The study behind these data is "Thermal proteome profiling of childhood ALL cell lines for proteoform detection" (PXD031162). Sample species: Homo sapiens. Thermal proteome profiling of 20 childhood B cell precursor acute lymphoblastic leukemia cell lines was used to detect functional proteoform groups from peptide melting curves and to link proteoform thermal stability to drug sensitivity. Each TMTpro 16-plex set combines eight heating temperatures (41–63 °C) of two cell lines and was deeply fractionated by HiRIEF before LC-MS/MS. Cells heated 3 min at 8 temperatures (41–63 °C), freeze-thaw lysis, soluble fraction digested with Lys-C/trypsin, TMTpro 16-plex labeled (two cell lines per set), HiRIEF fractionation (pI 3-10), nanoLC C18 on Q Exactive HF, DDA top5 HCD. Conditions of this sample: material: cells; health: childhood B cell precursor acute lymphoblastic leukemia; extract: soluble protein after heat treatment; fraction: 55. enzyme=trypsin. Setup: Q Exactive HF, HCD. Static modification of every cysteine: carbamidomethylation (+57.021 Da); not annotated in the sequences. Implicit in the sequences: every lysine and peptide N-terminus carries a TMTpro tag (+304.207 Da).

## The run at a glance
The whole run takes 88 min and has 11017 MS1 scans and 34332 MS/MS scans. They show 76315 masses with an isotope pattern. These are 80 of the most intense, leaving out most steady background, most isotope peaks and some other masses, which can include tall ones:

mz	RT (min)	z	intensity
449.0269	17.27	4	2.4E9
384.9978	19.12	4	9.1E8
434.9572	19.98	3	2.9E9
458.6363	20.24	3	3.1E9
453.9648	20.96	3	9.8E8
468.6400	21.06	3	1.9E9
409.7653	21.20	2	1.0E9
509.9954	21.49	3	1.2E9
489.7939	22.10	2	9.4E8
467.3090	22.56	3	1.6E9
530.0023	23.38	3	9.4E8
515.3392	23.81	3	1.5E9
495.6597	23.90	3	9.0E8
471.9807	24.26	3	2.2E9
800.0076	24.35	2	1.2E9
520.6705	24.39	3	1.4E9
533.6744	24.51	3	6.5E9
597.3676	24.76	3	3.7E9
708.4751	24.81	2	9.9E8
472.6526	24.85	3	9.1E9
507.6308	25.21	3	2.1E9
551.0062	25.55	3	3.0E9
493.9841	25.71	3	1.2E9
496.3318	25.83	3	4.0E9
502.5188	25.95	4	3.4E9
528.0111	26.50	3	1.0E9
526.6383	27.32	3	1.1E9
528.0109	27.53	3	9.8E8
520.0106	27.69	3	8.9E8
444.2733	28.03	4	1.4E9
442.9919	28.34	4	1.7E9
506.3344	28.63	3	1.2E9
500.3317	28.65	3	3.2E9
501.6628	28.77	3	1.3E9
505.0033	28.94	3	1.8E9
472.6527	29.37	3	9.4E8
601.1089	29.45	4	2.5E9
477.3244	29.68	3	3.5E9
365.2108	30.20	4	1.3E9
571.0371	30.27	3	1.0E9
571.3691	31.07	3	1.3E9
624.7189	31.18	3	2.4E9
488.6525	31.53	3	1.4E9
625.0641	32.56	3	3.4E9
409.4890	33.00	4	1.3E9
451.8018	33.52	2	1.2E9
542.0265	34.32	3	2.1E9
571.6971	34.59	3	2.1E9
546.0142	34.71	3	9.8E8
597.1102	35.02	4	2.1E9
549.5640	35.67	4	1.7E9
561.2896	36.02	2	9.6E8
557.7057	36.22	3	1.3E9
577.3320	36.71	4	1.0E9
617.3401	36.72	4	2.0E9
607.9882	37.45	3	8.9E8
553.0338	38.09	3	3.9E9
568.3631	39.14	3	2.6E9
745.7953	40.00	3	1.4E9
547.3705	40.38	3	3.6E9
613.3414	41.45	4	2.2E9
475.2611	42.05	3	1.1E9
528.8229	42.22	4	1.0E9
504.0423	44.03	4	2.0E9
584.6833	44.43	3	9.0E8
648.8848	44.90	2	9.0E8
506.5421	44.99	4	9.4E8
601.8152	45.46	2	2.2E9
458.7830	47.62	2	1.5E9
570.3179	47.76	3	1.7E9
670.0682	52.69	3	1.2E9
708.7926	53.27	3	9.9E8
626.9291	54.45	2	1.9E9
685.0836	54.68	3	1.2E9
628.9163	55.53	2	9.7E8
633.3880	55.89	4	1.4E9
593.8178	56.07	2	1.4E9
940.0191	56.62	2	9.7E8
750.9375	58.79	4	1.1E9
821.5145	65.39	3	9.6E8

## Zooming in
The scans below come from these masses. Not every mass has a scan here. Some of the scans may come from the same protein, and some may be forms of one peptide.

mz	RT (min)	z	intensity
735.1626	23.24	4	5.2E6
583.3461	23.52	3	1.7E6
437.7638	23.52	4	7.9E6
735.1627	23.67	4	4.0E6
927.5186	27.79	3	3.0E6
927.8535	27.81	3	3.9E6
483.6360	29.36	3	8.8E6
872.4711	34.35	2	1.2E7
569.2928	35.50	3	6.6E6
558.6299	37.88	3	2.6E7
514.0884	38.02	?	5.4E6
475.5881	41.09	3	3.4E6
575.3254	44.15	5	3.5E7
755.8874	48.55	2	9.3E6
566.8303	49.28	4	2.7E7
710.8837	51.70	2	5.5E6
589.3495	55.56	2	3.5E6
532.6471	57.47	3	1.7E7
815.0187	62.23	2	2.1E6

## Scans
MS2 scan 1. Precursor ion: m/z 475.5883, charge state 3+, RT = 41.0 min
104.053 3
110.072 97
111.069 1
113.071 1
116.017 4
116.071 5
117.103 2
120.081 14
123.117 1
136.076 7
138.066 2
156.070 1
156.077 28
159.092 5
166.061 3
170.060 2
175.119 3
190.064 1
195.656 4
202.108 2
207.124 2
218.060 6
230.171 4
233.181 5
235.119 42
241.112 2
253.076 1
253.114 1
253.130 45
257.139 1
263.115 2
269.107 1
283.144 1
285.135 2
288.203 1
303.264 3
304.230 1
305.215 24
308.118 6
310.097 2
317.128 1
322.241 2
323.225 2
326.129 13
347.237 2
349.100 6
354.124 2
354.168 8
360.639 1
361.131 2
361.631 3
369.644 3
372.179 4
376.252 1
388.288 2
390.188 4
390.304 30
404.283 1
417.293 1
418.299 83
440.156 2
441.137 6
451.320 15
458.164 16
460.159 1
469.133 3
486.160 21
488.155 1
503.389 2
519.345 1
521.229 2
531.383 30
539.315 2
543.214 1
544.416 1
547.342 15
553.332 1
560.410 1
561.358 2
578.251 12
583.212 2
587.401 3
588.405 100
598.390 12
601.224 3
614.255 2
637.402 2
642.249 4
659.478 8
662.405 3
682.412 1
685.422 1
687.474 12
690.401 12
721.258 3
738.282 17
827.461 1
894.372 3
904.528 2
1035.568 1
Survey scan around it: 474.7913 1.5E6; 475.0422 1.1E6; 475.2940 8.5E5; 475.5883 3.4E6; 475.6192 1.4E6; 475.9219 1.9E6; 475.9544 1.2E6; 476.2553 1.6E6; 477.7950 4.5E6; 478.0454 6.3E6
Marked peaks: 156.08 is y1; 253.13 is y2; 390.19 is y3; 521.23 is y4; 578.25 is y5; 738.28 is y6; 369.64 is y6 2+; 894.37 is y8; 418.30 is b1; 531.38 is b2; 588.41 is b3; 687.47 is b4; 904.53 is b6; 1035.57 is b7; 138.07 is y1-H2O; 235.12 is y2-H2O; 372.18 is y3-H2O; 390.30 is a1; 503.39 is a2; 560.41 is a3; 659.48 is a4; 190.06 is int(CG-CO); 218.06 is int(CG); 241.11 is int(MH-CO); 269.11 is int(MH); 317.13 is int(GVC); 326.13 is int(GMH); 349.10 is int(CGM); 486.16 is int(CGMH); 104.05 is imm(M); 110.07 is imm(H); 305.22 is intact tag
Leading candidate: ILGVCGMHPH
Match probability: 0.99
Source protein: Caspase-2 (CASP2, P42575)

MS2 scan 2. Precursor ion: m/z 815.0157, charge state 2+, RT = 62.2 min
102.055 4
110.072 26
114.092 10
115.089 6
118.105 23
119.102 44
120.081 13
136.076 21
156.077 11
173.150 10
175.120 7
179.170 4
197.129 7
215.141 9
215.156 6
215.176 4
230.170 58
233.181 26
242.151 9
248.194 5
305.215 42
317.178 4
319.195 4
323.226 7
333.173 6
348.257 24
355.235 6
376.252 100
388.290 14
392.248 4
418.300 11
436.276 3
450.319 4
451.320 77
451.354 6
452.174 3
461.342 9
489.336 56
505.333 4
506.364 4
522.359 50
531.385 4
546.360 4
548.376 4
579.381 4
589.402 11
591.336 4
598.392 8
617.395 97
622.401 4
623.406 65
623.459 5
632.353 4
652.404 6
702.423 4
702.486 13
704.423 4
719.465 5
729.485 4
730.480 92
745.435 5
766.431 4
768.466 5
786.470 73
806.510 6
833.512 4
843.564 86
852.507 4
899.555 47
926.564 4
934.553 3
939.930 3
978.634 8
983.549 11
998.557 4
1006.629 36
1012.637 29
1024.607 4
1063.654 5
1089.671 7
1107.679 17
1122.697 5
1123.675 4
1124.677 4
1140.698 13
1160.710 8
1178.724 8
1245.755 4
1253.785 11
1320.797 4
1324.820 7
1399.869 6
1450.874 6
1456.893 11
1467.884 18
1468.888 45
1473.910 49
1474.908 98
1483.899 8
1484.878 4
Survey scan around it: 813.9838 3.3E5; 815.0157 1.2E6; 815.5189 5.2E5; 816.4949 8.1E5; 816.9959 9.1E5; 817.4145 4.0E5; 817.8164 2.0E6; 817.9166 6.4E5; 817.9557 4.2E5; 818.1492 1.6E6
Marked peaks: 451.32 is y1; 522.36 is y2; 623.41 is y3; 786.47 is y4; 899.56 is y5; 1012.64 is y6; 1140.70 is y7; 1253.79 is y8; 376.25 is b1; 489.34 is b2; 617.40 is b3; 730.48 is b4; 843.56 is b5; 1006.63 is b6; 1107.68 is b7; 1178.72 is b8; 505.33 is y2-NH3; 768.47 is y4-H2O; 1122.70 is y7-H2O; 1123.68 is y7-NH3; 1089.67 is b7-H2O; 1160.71 is b8-H2O; 348.26 is a1; 461.34 is a2; 589.40 is a3; 702.49 is a4; 978.63 is a6; 806.51 is p-NH3 2+; 242.15 is int(LQ); 355.24 is int(LQL); 136.08 is imm(Y); 305.22 is intact tag; 1124.68 is y7-NH3 isotope
Leading candidate: ALQLLYTAK
Match probability: 0.99
Source protein: Talin-1 (TLN1, Q9Y490)

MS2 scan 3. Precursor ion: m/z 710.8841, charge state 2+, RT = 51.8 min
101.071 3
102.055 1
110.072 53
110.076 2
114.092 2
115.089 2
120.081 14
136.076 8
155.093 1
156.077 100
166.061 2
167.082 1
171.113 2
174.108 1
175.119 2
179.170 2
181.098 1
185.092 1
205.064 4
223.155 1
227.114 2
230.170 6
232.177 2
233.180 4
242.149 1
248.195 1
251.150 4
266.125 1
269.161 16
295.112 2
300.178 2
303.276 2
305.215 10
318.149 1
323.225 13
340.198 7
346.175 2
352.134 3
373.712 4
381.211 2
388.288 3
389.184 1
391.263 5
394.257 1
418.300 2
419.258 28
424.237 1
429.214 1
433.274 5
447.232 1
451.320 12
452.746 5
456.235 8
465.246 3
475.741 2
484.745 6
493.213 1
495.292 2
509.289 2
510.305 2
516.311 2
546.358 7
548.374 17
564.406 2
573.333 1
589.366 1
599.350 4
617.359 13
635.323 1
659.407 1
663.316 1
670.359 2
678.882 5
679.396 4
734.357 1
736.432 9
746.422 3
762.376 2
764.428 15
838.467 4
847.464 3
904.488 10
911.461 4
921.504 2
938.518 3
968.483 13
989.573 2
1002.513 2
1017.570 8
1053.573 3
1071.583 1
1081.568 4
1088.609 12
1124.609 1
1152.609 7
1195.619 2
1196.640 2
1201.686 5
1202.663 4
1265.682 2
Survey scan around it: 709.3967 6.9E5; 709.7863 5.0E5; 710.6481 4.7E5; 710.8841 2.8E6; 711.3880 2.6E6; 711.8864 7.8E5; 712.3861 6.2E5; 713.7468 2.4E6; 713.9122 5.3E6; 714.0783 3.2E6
Marked peaks: 156.08 is y1; 269.16 is y2; 340.20 is y3; 510.31 is y5; 1002.51 is y9; 419.26 is b1; 516.31 is b2; 617.36 is b3; 764.43 is b4; 911.46 is b5; 968.48 is b6; 1081.57 is b7; 1152.61 is b8; 1265.68 is b9; 251.15 is y2-H2O; 599.35 is b3-H2O; 746.42 is b4-H2O; 847.46 is b5-CH4SO; 904.49 is b6-CH4SO; 1017.57 is b7-CH4SO; 1088.61 is b8-CH4SO; 1201.69 is b9-CH4SO; 391.26 is a1; 589.37 is a3; 736.43 is a4; 1053.57 is a7; 1124.61 is a8; 678.88 is p-CH4SO 2+; 171.11 is int(GL); 205.06 is int(M(ox)G); 242.15 is int(GLA); 295.11 is int(FM(ox)); 318.15 is int(M(ox)GL); 346.18 is int(PTF); 352.13 is int(FM(ox)G); 389.18 is int(M(ox)GLA); 493.21 is int(PTFM(ox)); 663.32 is int(PTFM(ox)GL); 110.07 is imm(H); 120.08 is imm(F); 305.22 is intact tag
Leading candidate: NPTFM(ox)GLALH
Match probability: 0.99
Source protein: AP-2 complex subunit alpha-2 (AP2A2, O94973)

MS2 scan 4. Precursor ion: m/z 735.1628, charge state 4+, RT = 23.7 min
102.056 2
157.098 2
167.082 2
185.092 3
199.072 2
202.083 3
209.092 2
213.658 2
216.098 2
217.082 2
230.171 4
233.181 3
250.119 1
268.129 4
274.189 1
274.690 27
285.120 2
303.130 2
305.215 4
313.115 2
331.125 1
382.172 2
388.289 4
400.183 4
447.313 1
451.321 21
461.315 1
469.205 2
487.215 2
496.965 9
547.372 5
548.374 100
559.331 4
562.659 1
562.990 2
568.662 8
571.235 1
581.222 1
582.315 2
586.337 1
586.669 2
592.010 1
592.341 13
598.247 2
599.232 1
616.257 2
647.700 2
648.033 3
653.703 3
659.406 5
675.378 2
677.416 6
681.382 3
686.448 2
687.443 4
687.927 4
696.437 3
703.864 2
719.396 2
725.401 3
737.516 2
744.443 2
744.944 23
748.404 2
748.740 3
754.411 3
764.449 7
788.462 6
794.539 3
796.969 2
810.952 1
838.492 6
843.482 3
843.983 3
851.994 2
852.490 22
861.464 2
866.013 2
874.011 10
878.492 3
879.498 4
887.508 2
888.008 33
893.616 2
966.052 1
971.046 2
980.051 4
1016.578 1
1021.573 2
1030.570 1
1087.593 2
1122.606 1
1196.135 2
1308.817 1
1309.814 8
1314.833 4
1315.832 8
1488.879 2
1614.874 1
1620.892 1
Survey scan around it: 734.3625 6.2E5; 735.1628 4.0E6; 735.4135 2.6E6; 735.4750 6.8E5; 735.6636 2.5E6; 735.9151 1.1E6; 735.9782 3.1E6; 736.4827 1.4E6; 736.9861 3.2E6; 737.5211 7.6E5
Marked peaks: 451.32 is y1; 548.37 is y2; 274.69 is y2 2+; 677.42 is y3; 764.45 is y4; 878.49 is y5; 582.32 is y8 2+; 461.32 is b1; 893.62 is b2; 447.31 is b2 2+; 687.93 is b7 2+; 1488.88 is b8; 744.94 is b8 2+; 496.97 is b8 3+; 788.46 is b9 2+; 852.49 is b10 2+; 568.66 is b10 3+; 888.01 is b11 2+; 592.34 is b11 3+; 980.05 is b13 2+; 653.70 is b13 3+; 1030.57 is b14 2+; 1087.59 is b15 2+; 725.40 is b15 3+; 754.41 is b16 3+; 659.41 is y3-H2O; 861.46 is y5-NH3; 843.48 is b10-H2O 2+; 843.98 is b10-NH3 2+; 879.50 is b11-NH3 2+; 971.05 is b13-H2O 2+; 1021.57 is b14-H2O 2+; 1122.61 is b16-NH3 2+; 157.10 is int(PS-CO); 167.08 is int(PS-H2O); 185.09 is int(PS); 199.07 is int(SE-H2O); 202.08 is int(NS); 216.10 is int(SQ); 217.08 is int(SE); 285.12 is int(STN-H2O); 303.13 is int(STN); 313.12 is int(NSE-H2O); 331.13 is int(NSE); 400.18 is int(PSTN); 487.22 is int(PSTNS); 616.26 is int(PSTNSE); 102.06 is imm(E); 305.22 is intact tag
Leading candidate: RKPPTAN(deam)NSQAPSTNSEPK
Match probability: 0.70
Next best: RKPPTANN(deam)SQAPSTNSEPK (0.20)
Source protein: Serine/threonine-protein kinase tousled-like 1 (TLK1, Q9UKI8)

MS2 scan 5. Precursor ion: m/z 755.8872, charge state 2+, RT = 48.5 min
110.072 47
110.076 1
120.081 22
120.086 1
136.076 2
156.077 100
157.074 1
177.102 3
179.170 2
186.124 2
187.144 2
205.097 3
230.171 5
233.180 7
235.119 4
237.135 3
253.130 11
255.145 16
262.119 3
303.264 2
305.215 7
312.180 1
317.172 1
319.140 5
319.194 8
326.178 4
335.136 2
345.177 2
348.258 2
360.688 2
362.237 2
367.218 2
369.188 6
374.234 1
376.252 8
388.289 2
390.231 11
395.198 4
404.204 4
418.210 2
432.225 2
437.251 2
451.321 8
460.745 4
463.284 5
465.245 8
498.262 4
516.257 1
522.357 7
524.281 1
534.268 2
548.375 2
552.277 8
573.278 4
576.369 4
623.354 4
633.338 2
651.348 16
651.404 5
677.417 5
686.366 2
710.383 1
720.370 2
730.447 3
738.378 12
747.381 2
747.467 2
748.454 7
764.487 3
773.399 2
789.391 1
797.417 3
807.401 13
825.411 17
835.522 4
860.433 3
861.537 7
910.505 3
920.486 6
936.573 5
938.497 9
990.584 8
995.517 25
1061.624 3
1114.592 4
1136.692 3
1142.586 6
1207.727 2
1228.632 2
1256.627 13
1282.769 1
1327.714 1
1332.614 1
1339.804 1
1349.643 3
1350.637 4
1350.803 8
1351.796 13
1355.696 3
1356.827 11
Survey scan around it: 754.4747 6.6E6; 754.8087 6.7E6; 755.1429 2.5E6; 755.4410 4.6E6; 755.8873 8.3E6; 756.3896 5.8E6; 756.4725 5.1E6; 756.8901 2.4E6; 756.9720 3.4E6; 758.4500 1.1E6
Marked peaks: 156.08 is y1; 255.15 is y2; 369.19 is y3; 516.26 is y4; 573.28 is y5; 686.37 is y6; 773.40 is y7; 860.43 is y8; 465.25 is b1; 552.28 is b2; 651.35 is b3; 738.38 is b4; 825.41 is b5; 938.50 is b6; 995.52 is b7; 1142.59 is b8; 1256.63 is b9; 1355.70 is b10; 237.14 is y2-H2O; 534.27 is b2-H2O; 633.34 is b3-H2O; 720.37 is b4-H2O; 807.40 is b5-H2O; 920.49 is b6-H2O; 437.25 is a1; 524.28 is a2; 623.35 is a3; 710.38 is a4; 797.42 is a5; 910.51 is a6; 1114.59 is a8; 1228.63 is a9; 747.38 is p-NH3 2+; 177.10 is int(GF-CO); 205.10 is int(GF); 262.12 is int(FN); 319.14 is int(GFN); 345.18 is int(SSLG); 418.21 is int(GFNV); 432.23 is int(LGFN); 110.07 is imm(H); 120.08 is imm(F); 305.22 is intact tag
Leading candidate: CSVSSLGFNVH
Match probability: 0.99
Source protein: DNA repair protein RAD50 (RAD50, Q92878)
Probably mixed in: ASITALEAK/2 at m/z 756.47, with 451.32 is y1; 463.28 is b2; 522.36 is y2; 576.37 is b3; 651.40 is y3; 677.42 is b4; 748.45 is b5; 764.49 is y4; 835.52 is y5; 861.54 is b6; 936.57 is y6; 990.58 is b7; 1061.62 is b8; 1136.69 is y8

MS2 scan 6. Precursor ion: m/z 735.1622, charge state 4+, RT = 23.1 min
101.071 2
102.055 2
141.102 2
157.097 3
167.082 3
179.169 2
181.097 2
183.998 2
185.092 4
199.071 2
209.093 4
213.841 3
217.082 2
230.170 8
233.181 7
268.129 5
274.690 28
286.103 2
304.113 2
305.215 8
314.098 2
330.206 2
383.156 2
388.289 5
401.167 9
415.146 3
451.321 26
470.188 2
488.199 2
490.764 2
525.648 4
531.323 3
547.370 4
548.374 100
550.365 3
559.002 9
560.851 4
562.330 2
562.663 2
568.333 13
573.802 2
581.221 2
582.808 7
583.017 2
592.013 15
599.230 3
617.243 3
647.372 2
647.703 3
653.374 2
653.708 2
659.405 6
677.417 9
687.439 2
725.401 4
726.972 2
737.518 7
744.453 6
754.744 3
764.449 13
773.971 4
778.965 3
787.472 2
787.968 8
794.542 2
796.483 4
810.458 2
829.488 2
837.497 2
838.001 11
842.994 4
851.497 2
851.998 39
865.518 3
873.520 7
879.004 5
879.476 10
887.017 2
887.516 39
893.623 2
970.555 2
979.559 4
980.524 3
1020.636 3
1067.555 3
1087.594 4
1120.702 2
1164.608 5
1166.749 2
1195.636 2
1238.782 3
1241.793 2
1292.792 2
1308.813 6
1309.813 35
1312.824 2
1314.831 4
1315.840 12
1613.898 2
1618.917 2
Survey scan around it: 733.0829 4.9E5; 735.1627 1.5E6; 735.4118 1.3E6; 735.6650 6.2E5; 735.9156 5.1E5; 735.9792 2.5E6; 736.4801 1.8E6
Marked peaks: 451.32 is y1; 548.37 is y2; 274.69 is y2 2+; 677.42 is y3; 764.45 is y4; 879.48 is y5; 980.52 is y6; 490.76 is y6 2+; 1067.56 is y7; 1164.61 is y8; 582.81 is y8 2+; 893.62 is b2; 744.45 is b8 2+; 787.97 is b9 2+; 525.65 is b9 3+; 852.00 is b10 2+; 568.33 is b10 3+; 887.52 is b11 2+; 592.01 is b11 3+; 979.56 is b13 2+; 653.37 is b13 3+; 1087.59 is b15 2+; 725.40 is b15 3+; 1195.64 is b17 2+; 659.41 is y3-H2O; 330.21 is y3-H2O 2+; 573.80 is y8-H2O 2+; 1241.79 is b6-H2O; 778.97 is b9-H2O 2+; 842.99 is b10-H2O 2+; 879.00 is b11-NH3 2+; 970.56 is b13-H2O 2+; 157.10 is int(PS-CO); 167.08 is int(PS-H2O); 185.09 is int(PS); 199.07 is int(TN(deam)-H2O); 217.08 is int(TN(deam)); 286.10 is int(STN(deam)-H2O); 304.11 is int(STN(deam)); 401.17 is int(PSTN(deam)); 488.20 is int(PSTN(deam)S); 617.24 is int(PSTN(deam)SE); 101.07 is imm(Q); 102.06 is imm(E); 305.22 is intact tag; 653.71 is b13 3+ isotope
Leading candidate: RKPPTANNSQAPSTN(deam)SEPK
Match probability: 0.98
Source protein: Serine/threonine-protein kinase tousled-like 1 (TLK1, Q9UKI8)

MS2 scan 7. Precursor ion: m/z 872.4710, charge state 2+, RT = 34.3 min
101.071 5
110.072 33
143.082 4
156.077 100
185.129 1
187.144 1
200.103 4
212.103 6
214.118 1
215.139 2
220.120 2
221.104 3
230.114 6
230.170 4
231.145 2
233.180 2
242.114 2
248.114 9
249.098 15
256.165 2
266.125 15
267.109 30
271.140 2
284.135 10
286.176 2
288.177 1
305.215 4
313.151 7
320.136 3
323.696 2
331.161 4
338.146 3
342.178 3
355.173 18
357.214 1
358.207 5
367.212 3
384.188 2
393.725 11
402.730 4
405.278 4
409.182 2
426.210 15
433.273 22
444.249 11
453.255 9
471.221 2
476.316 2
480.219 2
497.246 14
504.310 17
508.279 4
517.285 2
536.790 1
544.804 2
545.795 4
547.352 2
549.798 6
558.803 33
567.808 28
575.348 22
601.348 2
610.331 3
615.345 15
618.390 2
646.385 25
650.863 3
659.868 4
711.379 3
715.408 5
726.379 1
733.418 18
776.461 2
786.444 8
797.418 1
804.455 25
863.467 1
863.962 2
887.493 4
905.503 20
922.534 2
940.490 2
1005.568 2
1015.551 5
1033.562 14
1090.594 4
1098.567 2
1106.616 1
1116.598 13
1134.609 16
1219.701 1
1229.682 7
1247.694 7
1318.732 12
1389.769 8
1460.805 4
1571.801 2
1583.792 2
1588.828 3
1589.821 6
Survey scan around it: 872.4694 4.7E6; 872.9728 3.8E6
Marked peaks: 156.08 is y1; 284.14 is y2; 355.17 is y3; 426.21 is y4; 497.25 is y5; 610.33 is y6; 711.38 is y7; 940.49 is y9; 433.27 is b1; 504.31 is b2; 575.35 is b3; 646.39 is b4; 733.42 is b5; 804.46 is b6; 905.50 is b7; 1033.56 is b8; 1134.61 is b9; 1247.69 is b10; 1318.73 is b11; 1389.77 is b12; 1460.81 is b13; 266.13 is y2-H2O; 267.11 is y2-NH3; 338.15 is y3-NH3; 409.18 is y4-NH3; 480.22 is y5-NH3; 715.41 is b5-H2O; 786.44 is b6-H2O; 887.49 is b7-H2O; 1015.55 is b8-H2O; 1116.60 is b9-H2O; 1229.68 is b10-H2O; 405.28 is a1; 476.32 is a2; 547.35 is a3; 618.39 is a4; 776.46 is a6; 1005.57 is a8; 1106.62 is a9; 1219.70 is a10; 863.47 is p-H2O 2+; 863.96 is p-NH3 2+; 143.08 is int(AA); 185.13 is int(IA); 187.14 is int(TI-CO); 200.10 is int(AQ); 212.10 is int(TQ-H2O); 214.12 is int(AAA); 215.14 is int(TI); 230.11 is int(TQ); 256.17 is int(IAA); 271.14 is int(AAQ); 286.18 is int(TIA); 313.15 is int(TQT-H2O); 331.16 is int(TQT); 342.18 is int(AAAQ); 357.21 is int(TIAA); 444.25 is int(TQTI); 101.07 is imm(Q); 110.07 is imm(H); 305.22 is intact tag
Leading candidate: QAAASATQTIAAAQH
Match probability: 0.99
Source protein: Talin-1 (TLN1, Q9Y490)

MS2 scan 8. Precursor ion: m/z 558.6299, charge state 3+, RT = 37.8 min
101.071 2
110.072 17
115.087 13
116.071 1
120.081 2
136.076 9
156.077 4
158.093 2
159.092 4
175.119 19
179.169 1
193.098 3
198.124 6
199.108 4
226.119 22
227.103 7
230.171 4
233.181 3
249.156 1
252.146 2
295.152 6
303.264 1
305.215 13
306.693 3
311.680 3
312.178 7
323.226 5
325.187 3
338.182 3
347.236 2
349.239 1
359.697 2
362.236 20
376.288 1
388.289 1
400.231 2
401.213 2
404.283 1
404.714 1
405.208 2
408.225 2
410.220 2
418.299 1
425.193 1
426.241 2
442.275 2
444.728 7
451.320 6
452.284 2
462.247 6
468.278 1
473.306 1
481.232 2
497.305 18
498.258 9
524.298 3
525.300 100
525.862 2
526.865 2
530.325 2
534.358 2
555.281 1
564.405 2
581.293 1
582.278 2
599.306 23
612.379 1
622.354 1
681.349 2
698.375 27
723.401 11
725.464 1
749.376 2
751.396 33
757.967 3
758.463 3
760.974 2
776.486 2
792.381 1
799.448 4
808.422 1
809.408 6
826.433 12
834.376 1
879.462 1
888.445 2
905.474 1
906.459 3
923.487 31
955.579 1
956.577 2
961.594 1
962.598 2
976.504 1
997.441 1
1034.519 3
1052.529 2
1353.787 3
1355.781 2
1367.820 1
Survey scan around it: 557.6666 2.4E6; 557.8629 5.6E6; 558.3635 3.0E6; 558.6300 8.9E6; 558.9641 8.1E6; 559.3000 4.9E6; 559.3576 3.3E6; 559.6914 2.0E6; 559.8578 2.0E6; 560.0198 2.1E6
Marked peaks: 175.12 is y1; 312.18 is y2; 498.26 is y3; 599.31 is y4; 698.38 is y5; 826.43 is y6; 923.49 is y7; 462.25 is y7 2+; 1052.53 is y8; 362.24 is b1; 525.30 is b2; 622.35 is b3; 751.40 is b4; 976.50 is b6; 158.09 is y1-NH3; 295.15 is y2-NH3; 481.23 is y3-NH3; 581.29 is y4-H2O; 582.28 is y4-NH3; 681.35 is y5-NH3; 808.42 is y6-H2O; 809.41 is y6-NH3; 404.71 is y6-H2O 2+; 405.21 is y6-NH3 2+; 905.47 is y7-H2O; 906.46 is y7-NH3; 1034.52 is y8-H2O; 497.31 is a2; 723.40 is a4; 198.12 is int(PQ-CO); 199.11 is int(PE-CO); 226.12 is int(PQ); 227.10 is int(PE); 325.19 is int(PQV); 425.19 is int(TWH); 749.38 is int(PQVTWH); 101.07 is imm(Q); 110.07 is imm(H); 136.08 is imm(Y); 159.09 is imm(W); 305.22 is intact tag
Leading candidate: GYPEPQVTWHR
Match probability: 0.99
Source protein: Myosin light chain kinase, smooth muscle (MYLK, Q15746)

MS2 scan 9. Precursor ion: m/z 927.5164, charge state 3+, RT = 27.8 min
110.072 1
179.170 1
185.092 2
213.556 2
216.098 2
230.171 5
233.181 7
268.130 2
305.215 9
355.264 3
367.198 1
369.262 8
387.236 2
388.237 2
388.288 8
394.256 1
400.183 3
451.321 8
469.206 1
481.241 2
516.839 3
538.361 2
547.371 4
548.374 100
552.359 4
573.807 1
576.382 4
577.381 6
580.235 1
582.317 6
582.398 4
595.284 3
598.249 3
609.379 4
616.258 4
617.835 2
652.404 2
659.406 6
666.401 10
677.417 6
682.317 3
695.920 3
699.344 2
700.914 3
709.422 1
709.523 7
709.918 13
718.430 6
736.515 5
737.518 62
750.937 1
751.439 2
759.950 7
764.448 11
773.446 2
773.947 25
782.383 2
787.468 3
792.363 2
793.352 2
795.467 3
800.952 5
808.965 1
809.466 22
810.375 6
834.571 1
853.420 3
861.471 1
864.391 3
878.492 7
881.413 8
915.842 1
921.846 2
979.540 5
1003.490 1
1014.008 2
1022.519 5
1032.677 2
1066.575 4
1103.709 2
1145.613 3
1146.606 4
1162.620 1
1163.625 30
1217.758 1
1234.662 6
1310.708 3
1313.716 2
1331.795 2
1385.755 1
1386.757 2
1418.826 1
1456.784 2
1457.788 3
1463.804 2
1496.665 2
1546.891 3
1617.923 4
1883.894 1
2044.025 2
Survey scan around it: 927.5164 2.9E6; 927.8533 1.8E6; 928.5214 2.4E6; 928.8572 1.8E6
Compared with scan 6, the neutral mass is about 157.09 Da lighter. Shared peaks include scan 6's y1, y2, y3 and y4.
Marked peaks: 451.32 is y1; 548.37 is y2; 677.42 is y3; 764.45 is y4; 878.49 is y5; 979.54 is y6; 1066.58 is y7; 1163.63 is y8; 582.32 is y8 2+; 1234.66 is y9; 617.84 is y9 2+; 2044.03 is y17; 1022.52 is y17 2+; 737.52 is b1; 369.26 is b1 2+; 834.57 is b2; 1032.68 is b4; 516.84 is b4 2+; 1103.71 is b5; 552.36 is b5 2+; 1217.76 is b6; 609.38 is b6 2+; 1331.80 is b7; 666.40 is b7 2+; 1418.83 is b8; 709.92 is b8 2+; 1546.89 is b9; 773.95 is b9 2+; 1617.92 is b10; 809.47 is b10 2+; 659.41 is y3-H2O; 861.47 is y5-NH3; 1145.61 is y8-H2O; 1146.61 is y8-NH3; 573.81 is y8-NH3 2+; 1014.01 is y17-NH3 2+; 700.91 is b8-H2O 2+; 800.95 is b10-NH3 2+; 709.52 is a1; 921.85 is p-NH3 3+; 185.09 is int(PS); 216.10 is int(SQ); 367.20 is int(PPTA); 400.18 is int(PSTN); 481.24 is int(PPTAN); 595.28 is int(PPTANN); 616.26 is int(PSTNSE); 305.22 is intact tag
Leading candidate: KPPTANNSQAPSTNSEPK
Match probability: 0.99
Source protein: Serine/threonine-protein kinase tousled-like 1 (TLK1, Q9UKI8)

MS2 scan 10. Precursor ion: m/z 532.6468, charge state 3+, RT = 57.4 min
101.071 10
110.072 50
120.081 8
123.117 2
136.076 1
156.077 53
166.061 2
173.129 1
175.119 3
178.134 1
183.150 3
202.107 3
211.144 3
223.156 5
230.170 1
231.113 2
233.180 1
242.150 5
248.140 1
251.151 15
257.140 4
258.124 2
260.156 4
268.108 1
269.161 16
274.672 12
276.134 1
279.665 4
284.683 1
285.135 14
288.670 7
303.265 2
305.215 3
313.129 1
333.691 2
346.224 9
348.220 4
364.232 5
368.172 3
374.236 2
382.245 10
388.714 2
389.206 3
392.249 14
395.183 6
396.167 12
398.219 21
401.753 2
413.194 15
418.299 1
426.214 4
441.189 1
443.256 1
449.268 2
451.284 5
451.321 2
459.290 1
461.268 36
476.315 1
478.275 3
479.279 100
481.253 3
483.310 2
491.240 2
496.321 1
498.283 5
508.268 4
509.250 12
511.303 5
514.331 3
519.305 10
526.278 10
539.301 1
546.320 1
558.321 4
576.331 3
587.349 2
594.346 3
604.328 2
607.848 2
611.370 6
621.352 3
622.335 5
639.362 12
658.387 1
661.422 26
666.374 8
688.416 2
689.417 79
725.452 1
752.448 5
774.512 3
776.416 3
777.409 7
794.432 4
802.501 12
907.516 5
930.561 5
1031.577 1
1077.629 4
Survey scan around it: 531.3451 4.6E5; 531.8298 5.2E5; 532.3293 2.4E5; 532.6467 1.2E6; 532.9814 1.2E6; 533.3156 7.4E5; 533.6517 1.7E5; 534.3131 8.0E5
Marked peaks: 156.08 is y1; 269.16 is y2; 382.25 is y3; 519.31 is y4; 260.16 is y4 2+; 666.37 is y5; 333.69 is y5 2+; 794.43 is y6; 907.52 is y7; 392.25 is b1; 479.28 is b2; 576.33 is b3; 689.42 is b4; 802.50 is b5; 930.56 is b6; 1077.63 is b7; 607.85 is b8 2+; 251.15 is y2-H2O; 364.23 is y3-H2O; 777.41 is y6-NH3; 389.21 is y6-NH3 2+; 461.27 is b2-H2O; 558.32 is b3-H2O; 451.28 is a2; 661.42 is a4; 183.15 is int(PL-CO); 211.14 is int(PL); 242.15 is int(IQ); 248.14 is int(QF-CO); 257.14 is int(FH-CO); 276.13 is int(QF); 285.14 is int(FH); 398.22 is int(FHL); 413.19 is int(QFH); 511.30 is int(FHLL); 526.28 is int(IQFH); 101.07 is imm(Q); 110.07 is imm(H); 120.08 is imm(F); 305.22 is intact tag
Leading candidate: SSPLIQFHLLH
Match probability: 0.99
Source protein: AP-2 complex subunit alpha-2 (AP2A2, O94973)

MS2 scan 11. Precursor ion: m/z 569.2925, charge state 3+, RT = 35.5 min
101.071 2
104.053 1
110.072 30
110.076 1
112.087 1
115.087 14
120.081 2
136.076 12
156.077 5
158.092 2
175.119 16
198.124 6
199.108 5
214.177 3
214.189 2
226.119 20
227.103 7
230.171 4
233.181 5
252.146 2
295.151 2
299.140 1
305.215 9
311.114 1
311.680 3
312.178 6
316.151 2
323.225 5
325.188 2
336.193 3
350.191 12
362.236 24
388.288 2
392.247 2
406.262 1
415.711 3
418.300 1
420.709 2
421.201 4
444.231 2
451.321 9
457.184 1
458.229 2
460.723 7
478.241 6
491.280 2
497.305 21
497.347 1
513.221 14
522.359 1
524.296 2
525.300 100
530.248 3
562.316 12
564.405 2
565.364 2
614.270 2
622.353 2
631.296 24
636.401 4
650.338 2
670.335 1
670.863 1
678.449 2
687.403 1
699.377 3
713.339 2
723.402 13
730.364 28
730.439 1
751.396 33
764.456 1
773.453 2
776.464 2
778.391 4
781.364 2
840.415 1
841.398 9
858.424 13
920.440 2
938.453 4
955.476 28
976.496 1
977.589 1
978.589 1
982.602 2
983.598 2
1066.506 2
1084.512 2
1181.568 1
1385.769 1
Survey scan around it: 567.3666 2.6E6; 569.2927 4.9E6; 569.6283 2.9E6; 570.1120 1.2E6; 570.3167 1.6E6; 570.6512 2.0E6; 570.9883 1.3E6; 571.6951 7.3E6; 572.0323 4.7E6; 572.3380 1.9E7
Compared with scan 8, the neutral mass is about 31.99 Da heavier. Shared peaks include scan 8's b1, b2, b3, b4, y1 and y2. Moved by the same mass: scan 8's y3 to 530.25, y4 to 631.30, y5 to 730.36, y6 to 858.42, y7 to 955.48.
Marked peaks: 175.12 is y1; 312.18 is y2; 530.25 is y3; 631.30 is y4; 316.15 is y4 2+; 730.36 is y5; 858.42 is y6; 955.48 is y7; 478.24 is y7 2+; 1084.51 is y8; 1181.57 is y9; 362.24 is b1; 525.30 is b2; 622.35 is b3; 751.40 is b4; 158.09 is y1-NH3; 295.15 is y2-NH3; 513.22 is y3-NH3; 614.27 is y4-NH3; 713.34 is y5-NH3; 840.42 is y6-H2O; 841.40 is y6-NH3; 420.71 is y6-H2O 2+; 421.20 is y6-NH3 2+; 938.45 is y7-NH3; 1066.51 is y8-H2O; 497.31 is a2; 723.40 is a4; 198.12 is int(PQ-CO); 199.11 is int(PE-CO); 226.12 is int(PQ); 227.10 is int(PE); 325.19 is int(PQV); 457.18 is int(TW(diox)H); 781.36 is int(PQVTW(diox)H); 101.07 is imm(Q); 110.07 is imm(H); 112.09 is imm(R-NH3); 136.08 is imm(Y); 305.22 is intact tag
Leading candidate: GYPEPQVTW(diox)HR
Match probability: 0.90
Source protein: Myosin light chain kinase, smooth muscle (MYLK, Q15746)

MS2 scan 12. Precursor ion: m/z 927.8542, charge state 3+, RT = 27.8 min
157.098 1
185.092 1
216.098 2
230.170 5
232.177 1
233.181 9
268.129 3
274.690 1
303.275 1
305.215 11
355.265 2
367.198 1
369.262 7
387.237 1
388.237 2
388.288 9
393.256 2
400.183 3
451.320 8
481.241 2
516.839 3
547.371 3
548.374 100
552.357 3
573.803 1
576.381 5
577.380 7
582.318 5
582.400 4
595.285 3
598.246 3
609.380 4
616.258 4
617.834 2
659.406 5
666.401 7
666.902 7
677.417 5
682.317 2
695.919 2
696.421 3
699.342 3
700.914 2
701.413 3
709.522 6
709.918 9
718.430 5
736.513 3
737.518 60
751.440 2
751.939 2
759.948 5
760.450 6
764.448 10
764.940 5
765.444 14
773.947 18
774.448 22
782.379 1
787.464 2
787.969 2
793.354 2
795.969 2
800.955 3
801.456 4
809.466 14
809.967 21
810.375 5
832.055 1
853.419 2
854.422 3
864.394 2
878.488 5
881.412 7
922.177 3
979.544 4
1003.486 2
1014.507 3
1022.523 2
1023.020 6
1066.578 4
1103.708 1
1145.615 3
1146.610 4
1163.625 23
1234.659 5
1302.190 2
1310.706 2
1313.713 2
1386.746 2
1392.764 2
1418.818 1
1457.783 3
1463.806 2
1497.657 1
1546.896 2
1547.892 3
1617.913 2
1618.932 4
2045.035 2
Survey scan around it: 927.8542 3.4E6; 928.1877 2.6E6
Marked peaks: 451.32 is y1; 548.37 is y2; 274.69 is y2 2+; 677.42 is y3; 764.45 is y4; 878.49 is y5; 979.54 is y6; 1066.58 is y7; 1163.63 is y8; 582.32 is y8 2+; 1234.66 is y9; 617.83 is y9 2+; 1022.52 is y17 2+; 737.52 is b1; 369.26 is b1 2+; 516.84 is b4 2+; 1103.71 is b5; 552.36 is b5 2+; 609.38 is b6 2+; 666.40 is b7 2+; 1418.82 is b8; 709.92 is b8 2+; 1546.90 is b9; 773.95 is b9 2+; 1617.91 is b10; 809.47 is b10 2+; 659.41 is y3-H2O; 1145.62 is y8-H2O; 573.80 is y8-NH3 2+; 700.91 is b8-H2O 2+; 764.94 is b9-H2O 2+; 800.96 is b10-NH3 2+; 709.52 is a1; 157.10 is int(PS-CO); 185.09 is int(PS); 216.10 is int(SQ); 367.20 is int(PPTA); 400.18 is int(PSTN); 481.24 is int(PPTAN); 595.29 is int(PPTANN); 616.26 is int(PSTNSE); 305.22 is intact tag; 666.90 is b7 2+ isotope; 701.41 is b8-H2O 2+ isotope; 765.44 is b9-H2O 2+ isotope; 774.45 is b9 2+ isotope; 801.46 is b10-NH3 2+ isotope; 809.97 is b10 2+ isotope; 1023.02 is y17 2+ isotope; 1146.61 is y8-H2O isotope; 1547.89 is b9 isotope
Leading candidate: KPPTANNSQAPSTNSEPK via the M+1 peak
Match probability: 0.99
Source protein: Serine/threonine-protein kinase tousled-like 1 (TLK1, Q9UKI8)

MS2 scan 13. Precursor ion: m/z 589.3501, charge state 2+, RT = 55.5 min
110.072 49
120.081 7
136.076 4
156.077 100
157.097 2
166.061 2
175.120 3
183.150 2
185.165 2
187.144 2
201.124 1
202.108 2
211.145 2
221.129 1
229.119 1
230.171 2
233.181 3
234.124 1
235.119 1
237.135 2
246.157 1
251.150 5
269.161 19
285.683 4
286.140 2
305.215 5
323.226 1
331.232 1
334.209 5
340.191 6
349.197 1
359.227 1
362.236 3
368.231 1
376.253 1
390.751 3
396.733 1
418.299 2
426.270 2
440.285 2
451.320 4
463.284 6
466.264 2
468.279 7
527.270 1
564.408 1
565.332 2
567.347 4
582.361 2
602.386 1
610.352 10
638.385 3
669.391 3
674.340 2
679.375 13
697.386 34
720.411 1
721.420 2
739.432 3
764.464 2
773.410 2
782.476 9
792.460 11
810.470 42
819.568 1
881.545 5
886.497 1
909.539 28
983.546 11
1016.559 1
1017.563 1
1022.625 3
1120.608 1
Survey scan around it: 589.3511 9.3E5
Marked peaks: 156.08 is y1; 269.16 is y2; 368.23 is y3; 362.24 is b1; 463.28 is b2; 610.35 is b3; 697.39 is b4; 810.47 is b5; 909.54 is b6; 1022.63 is b7; 251.15 is y2-H2O; 679.38 is b4-H2O; 792.46 is b5-H2O; 582.36 is a3; 669.39 is a4; 782.48 is a5; 881.55 is a6; 201.12 is int(SL); 110.07 is imm(H); 120.08 is imm(F); 305.22 is intact tag
Leading candidate: GTFSLVIH
Match probability: 0.99
Source protein: Myosin light chain kinase, smooth muscle (MYLK, Q15746)

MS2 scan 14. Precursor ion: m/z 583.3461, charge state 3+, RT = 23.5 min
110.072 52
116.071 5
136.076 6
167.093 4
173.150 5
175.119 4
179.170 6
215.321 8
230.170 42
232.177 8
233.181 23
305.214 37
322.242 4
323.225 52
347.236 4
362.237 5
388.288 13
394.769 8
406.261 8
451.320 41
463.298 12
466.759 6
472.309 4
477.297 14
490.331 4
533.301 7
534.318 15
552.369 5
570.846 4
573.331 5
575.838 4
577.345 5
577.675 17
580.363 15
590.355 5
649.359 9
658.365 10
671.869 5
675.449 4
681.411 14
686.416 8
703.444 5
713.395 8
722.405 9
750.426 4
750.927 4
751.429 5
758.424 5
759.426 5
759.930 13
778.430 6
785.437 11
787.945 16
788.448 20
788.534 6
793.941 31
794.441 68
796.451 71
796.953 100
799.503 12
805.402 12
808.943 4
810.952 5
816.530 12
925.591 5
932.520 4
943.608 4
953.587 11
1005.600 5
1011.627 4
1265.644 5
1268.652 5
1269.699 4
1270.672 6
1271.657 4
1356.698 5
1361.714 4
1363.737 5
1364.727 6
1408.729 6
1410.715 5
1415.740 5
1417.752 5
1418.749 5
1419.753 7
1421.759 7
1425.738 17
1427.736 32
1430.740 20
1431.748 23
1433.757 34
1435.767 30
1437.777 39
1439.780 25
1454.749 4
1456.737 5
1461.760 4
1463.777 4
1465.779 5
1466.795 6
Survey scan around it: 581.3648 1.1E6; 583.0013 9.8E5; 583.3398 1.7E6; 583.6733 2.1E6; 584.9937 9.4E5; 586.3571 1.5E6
Marked peaks: 451.32 is y1; 580.36 is y2; 681.41 is y3; 932.52 is y5; 466.76 is y5 2+; 590.36 is b2; 703.44 is b3; 816.53 is b4; 953.59 is b5; 477.30 is b5 2+; 534.32 is b6 2+; 649.36 is b8 2+; 778.43 is y4-NH3; 573.33 is b2-NH3; 686.42 is b3-NH3; 799.50 is b4-NH3; 575.84 is b7-H2O 2+; 675.45 is a3; 788.53 is a4; 925.59 is a5; 577.35 is p-H2O 3+; 577.68 is p-NH3 3+; 110.07 is imm(H); 305.21 is intact tag
Leading candidate: REILHNTEK
Match probability: 0.90
Source protein: Leucine-rich repeat flightless-interacting protein 1 (LRRFIP1, Q32MZ4)

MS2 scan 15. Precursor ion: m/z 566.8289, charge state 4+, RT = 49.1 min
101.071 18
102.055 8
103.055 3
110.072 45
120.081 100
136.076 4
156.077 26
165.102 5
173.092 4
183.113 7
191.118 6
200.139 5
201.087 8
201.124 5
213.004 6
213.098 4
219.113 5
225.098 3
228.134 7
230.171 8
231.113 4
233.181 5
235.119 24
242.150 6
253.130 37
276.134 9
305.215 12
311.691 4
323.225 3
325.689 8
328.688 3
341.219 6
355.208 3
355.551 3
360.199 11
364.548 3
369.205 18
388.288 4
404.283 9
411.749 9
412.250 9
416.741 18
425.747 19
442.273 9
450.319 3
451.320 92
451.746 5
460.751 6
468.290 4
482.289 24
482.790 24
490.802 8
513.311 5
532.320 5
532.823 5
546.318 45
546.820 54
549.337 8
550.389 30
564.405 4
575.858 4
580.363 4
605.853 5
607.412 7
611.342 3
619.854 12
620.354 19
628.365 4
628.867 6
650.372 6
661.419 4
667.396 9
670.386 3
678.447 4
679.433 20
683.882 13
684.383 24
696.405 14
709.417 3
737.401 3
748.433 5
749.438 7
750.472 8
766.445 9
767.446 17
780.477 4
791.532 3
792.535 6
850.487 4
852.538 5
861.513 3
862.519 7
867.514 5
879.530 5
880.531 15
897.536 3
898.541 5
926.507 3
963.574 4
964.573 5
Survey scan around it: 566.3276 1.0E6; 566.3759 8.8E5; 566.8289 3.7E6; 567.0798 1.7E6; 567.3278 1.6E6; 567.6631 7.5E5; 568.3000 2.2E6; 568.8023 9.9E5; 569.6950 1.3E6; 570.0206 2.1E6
Marked peaks: 451.32 is y1; 550.39 is y2; 679.43 is y3; 750.47 is y4; 897.54 is y5; 442.27 is b1; 513.31 is b2; 650.37 is b3; 325.69 is b3 2+; 737.40 is b4; 369.21 is b4 2+; 850.49 is b5; 425.75 is b5 2+; 963.57 is b6; 482.29 is b6 2+; 546.32 is b7 2+; 364.55 is b7 3+; 619.85 is b8 2+; 683.88 is b9 2+; 661.42 is y3-H2O; 879.53 is y5-H2O; 360.20 is b4-H2O 2+; 416.74 is b5-H2O 2+; 611.34 is b8-NH3 2+; 173.09 is int(AE-CO); 183.11 is int(SI-H2O); 191.12 is int(FA-CO); 201.09 is int(AE); 201.12 is int(SI); 219.11 is int(FA); 225.10 is int(HS); 242.15 is int(LQ); 276.13 is int(QF); 101.07 is imm(Q); 102.06 is imm(E); 110.07 is imm(H); 120.08 is imm(F); 305.22 is intact tag; 482.79 is b6 2+ isotope; 546.82 is b7 2+ isotope; 620.35 is b8 2+ isotope; 684.38 is b9 2+ isotope; 880.53 is y5-H2O isotope; 898.54 is y5 isotope; 964.57 is b6 isotope
Leading candidate: HAHSILQFQFAEVK via the M+1 peak
Match probability: 0.99
Source protein: Leucine-rich repeat flightless-interacting protein 1 (LRRFIP1, Q32MZ4)

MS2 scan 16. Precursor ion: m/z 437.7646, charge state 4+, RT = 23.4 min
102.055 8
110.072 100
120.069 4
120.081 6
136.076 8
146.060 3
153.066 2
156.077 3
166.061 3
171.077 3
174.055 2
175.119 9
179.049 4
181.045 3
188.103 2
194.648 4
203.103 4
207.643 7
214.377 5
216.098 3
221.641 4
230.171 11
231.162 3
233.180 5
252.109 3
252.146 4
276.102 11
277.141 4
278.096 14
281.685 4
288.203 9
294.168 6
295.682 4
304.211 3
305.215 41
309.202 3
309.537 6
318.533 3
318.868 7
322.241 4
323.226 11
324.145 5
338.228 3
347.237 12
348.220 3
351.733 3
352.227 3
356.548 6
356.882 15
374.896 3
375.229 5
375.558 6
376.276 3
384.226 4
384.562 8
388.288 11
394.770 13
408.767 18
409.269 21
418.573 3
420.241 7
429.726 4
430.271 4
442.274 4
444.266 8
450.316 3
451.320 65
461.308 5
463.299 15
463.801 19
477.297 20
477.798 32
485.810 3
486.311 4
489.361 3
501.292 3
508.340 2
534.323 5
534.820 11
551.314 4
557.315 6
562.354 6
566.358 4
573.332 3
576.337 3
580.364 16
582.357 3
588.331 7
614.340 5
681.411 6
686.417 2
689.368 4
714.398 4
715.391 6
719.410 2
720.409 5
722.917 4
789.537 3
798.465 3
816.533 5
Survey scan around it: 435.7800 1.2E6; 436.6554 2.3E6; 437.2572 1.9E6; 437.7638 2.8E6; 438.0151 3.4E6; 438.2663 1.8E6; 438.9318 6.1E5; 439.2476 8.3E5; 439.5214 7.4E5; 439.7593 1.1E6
Same neutral mass as scan 14, at another charge and at about the same time. Shared peaks include that scan's b4, b5 2+, b6 2+, y1, y2 and y3.
Marked peaks: 451.32 is y1; 580.36 is y2; 681.41 is y3; 231.16 is b1 2+; 295.68 is b2 2+; 352.23 is b3 2+; 816.53 is b4; 408.77 is b4 2+; 477.30 is b5 2+; 318.53 is b5 3+; 534.32 is b6 2+; 356.55 is b6 3+; 562.35 is y2-H2O; 573.33 is b2-NH3; 686.42 is b3-NH3; 102.06 is imm(E); 110.07 is imm(H); 305.22 is intact tag
Leading candidate: REILHNTEK
Match probability: 0.99
Source protein: Leucine-rich repeat flightless-interacting protein 1 (LRRFIP1, Q32MZ4)

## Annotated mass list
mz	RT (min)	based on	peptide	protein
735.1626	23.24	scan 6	RKPPTANNSQAPSTN(deam)SEPK	TLK1
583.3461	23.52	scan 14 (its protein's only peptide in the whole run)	REILHNTEK	LRRFIP1 (rests on one peptide)
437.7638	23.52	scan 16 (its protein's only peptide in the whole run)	REILHNTEK	LRRFIP1 (rests on one peptide)
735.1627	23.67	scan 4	RKPPTAN(deam)NSQAPSTNSEPK (site uncertain)	TLK1
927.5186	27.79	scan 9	KPPTANNSQAPSTNSEPK	TLK1
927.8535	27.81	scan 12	KPPTANNSQAPSTNSEPK via the M+1 peak	TLK1
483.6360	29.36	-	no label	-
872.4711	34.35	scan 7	QAAASATQTIAAAQH	TLN1
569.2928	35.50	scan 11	GYPEPQVTW(diox)HR	MYLK
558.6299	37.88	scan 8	GYPEPQVTWHR	MYLK
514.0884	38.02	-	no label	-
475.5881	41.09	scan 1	ILGVCGMHPH	CASP2
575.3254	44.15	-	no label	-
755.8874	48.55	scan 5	CSVSSLGFNVH	RAD50
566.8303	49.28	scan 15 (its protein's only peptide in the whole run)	HAHSILQFQFAEVK via the M+1 peak	LRRFIP1 (rests on one peptide)
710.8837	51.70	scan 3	NPTFM(ox)GLALH	AP2A2
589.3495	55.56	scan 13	GTFSLVIH	MYLK
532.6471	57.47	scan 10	SSPLIQFHLLH	AP2A2
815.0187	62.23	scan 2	ALQLLYTAK	TLN1

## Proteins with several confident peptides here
- Scans 2 and 7: 2 peptides of Talin-1 (TLN1, Q9Y490). These scans cover residues 923-937 and 1772-1780 of its 2541 residues.
- Scans 3 and 10: 2 peptides of AP-2 complex subunit alpha-2 (AP2A2, O94973). These scans cover residues 124-133 and 516-526 of its 939 residues.
- Scans 4, 6, 9 and 12: 2 peptides of Serine/threonine-protein kinase tousled-like 1 (TLK1, Q9UKI8). These scans cover residues 349-367 of its 766 residues.
- Scans 8, 11 and 13: 2 peptides of Myosin light chain kinase, smooth muscle (MYLK, Q15746). These scans cover residues 58-68 and 87-94 of its 1914 residues.
- Scans 14, 15 and 16: 2 peptides of Leucine-rich repeat flightless-interacting protein 1 (LRRFIP1, Q32MZ4). These scans cover residues 225-238 and 315-323 of its 808 residues.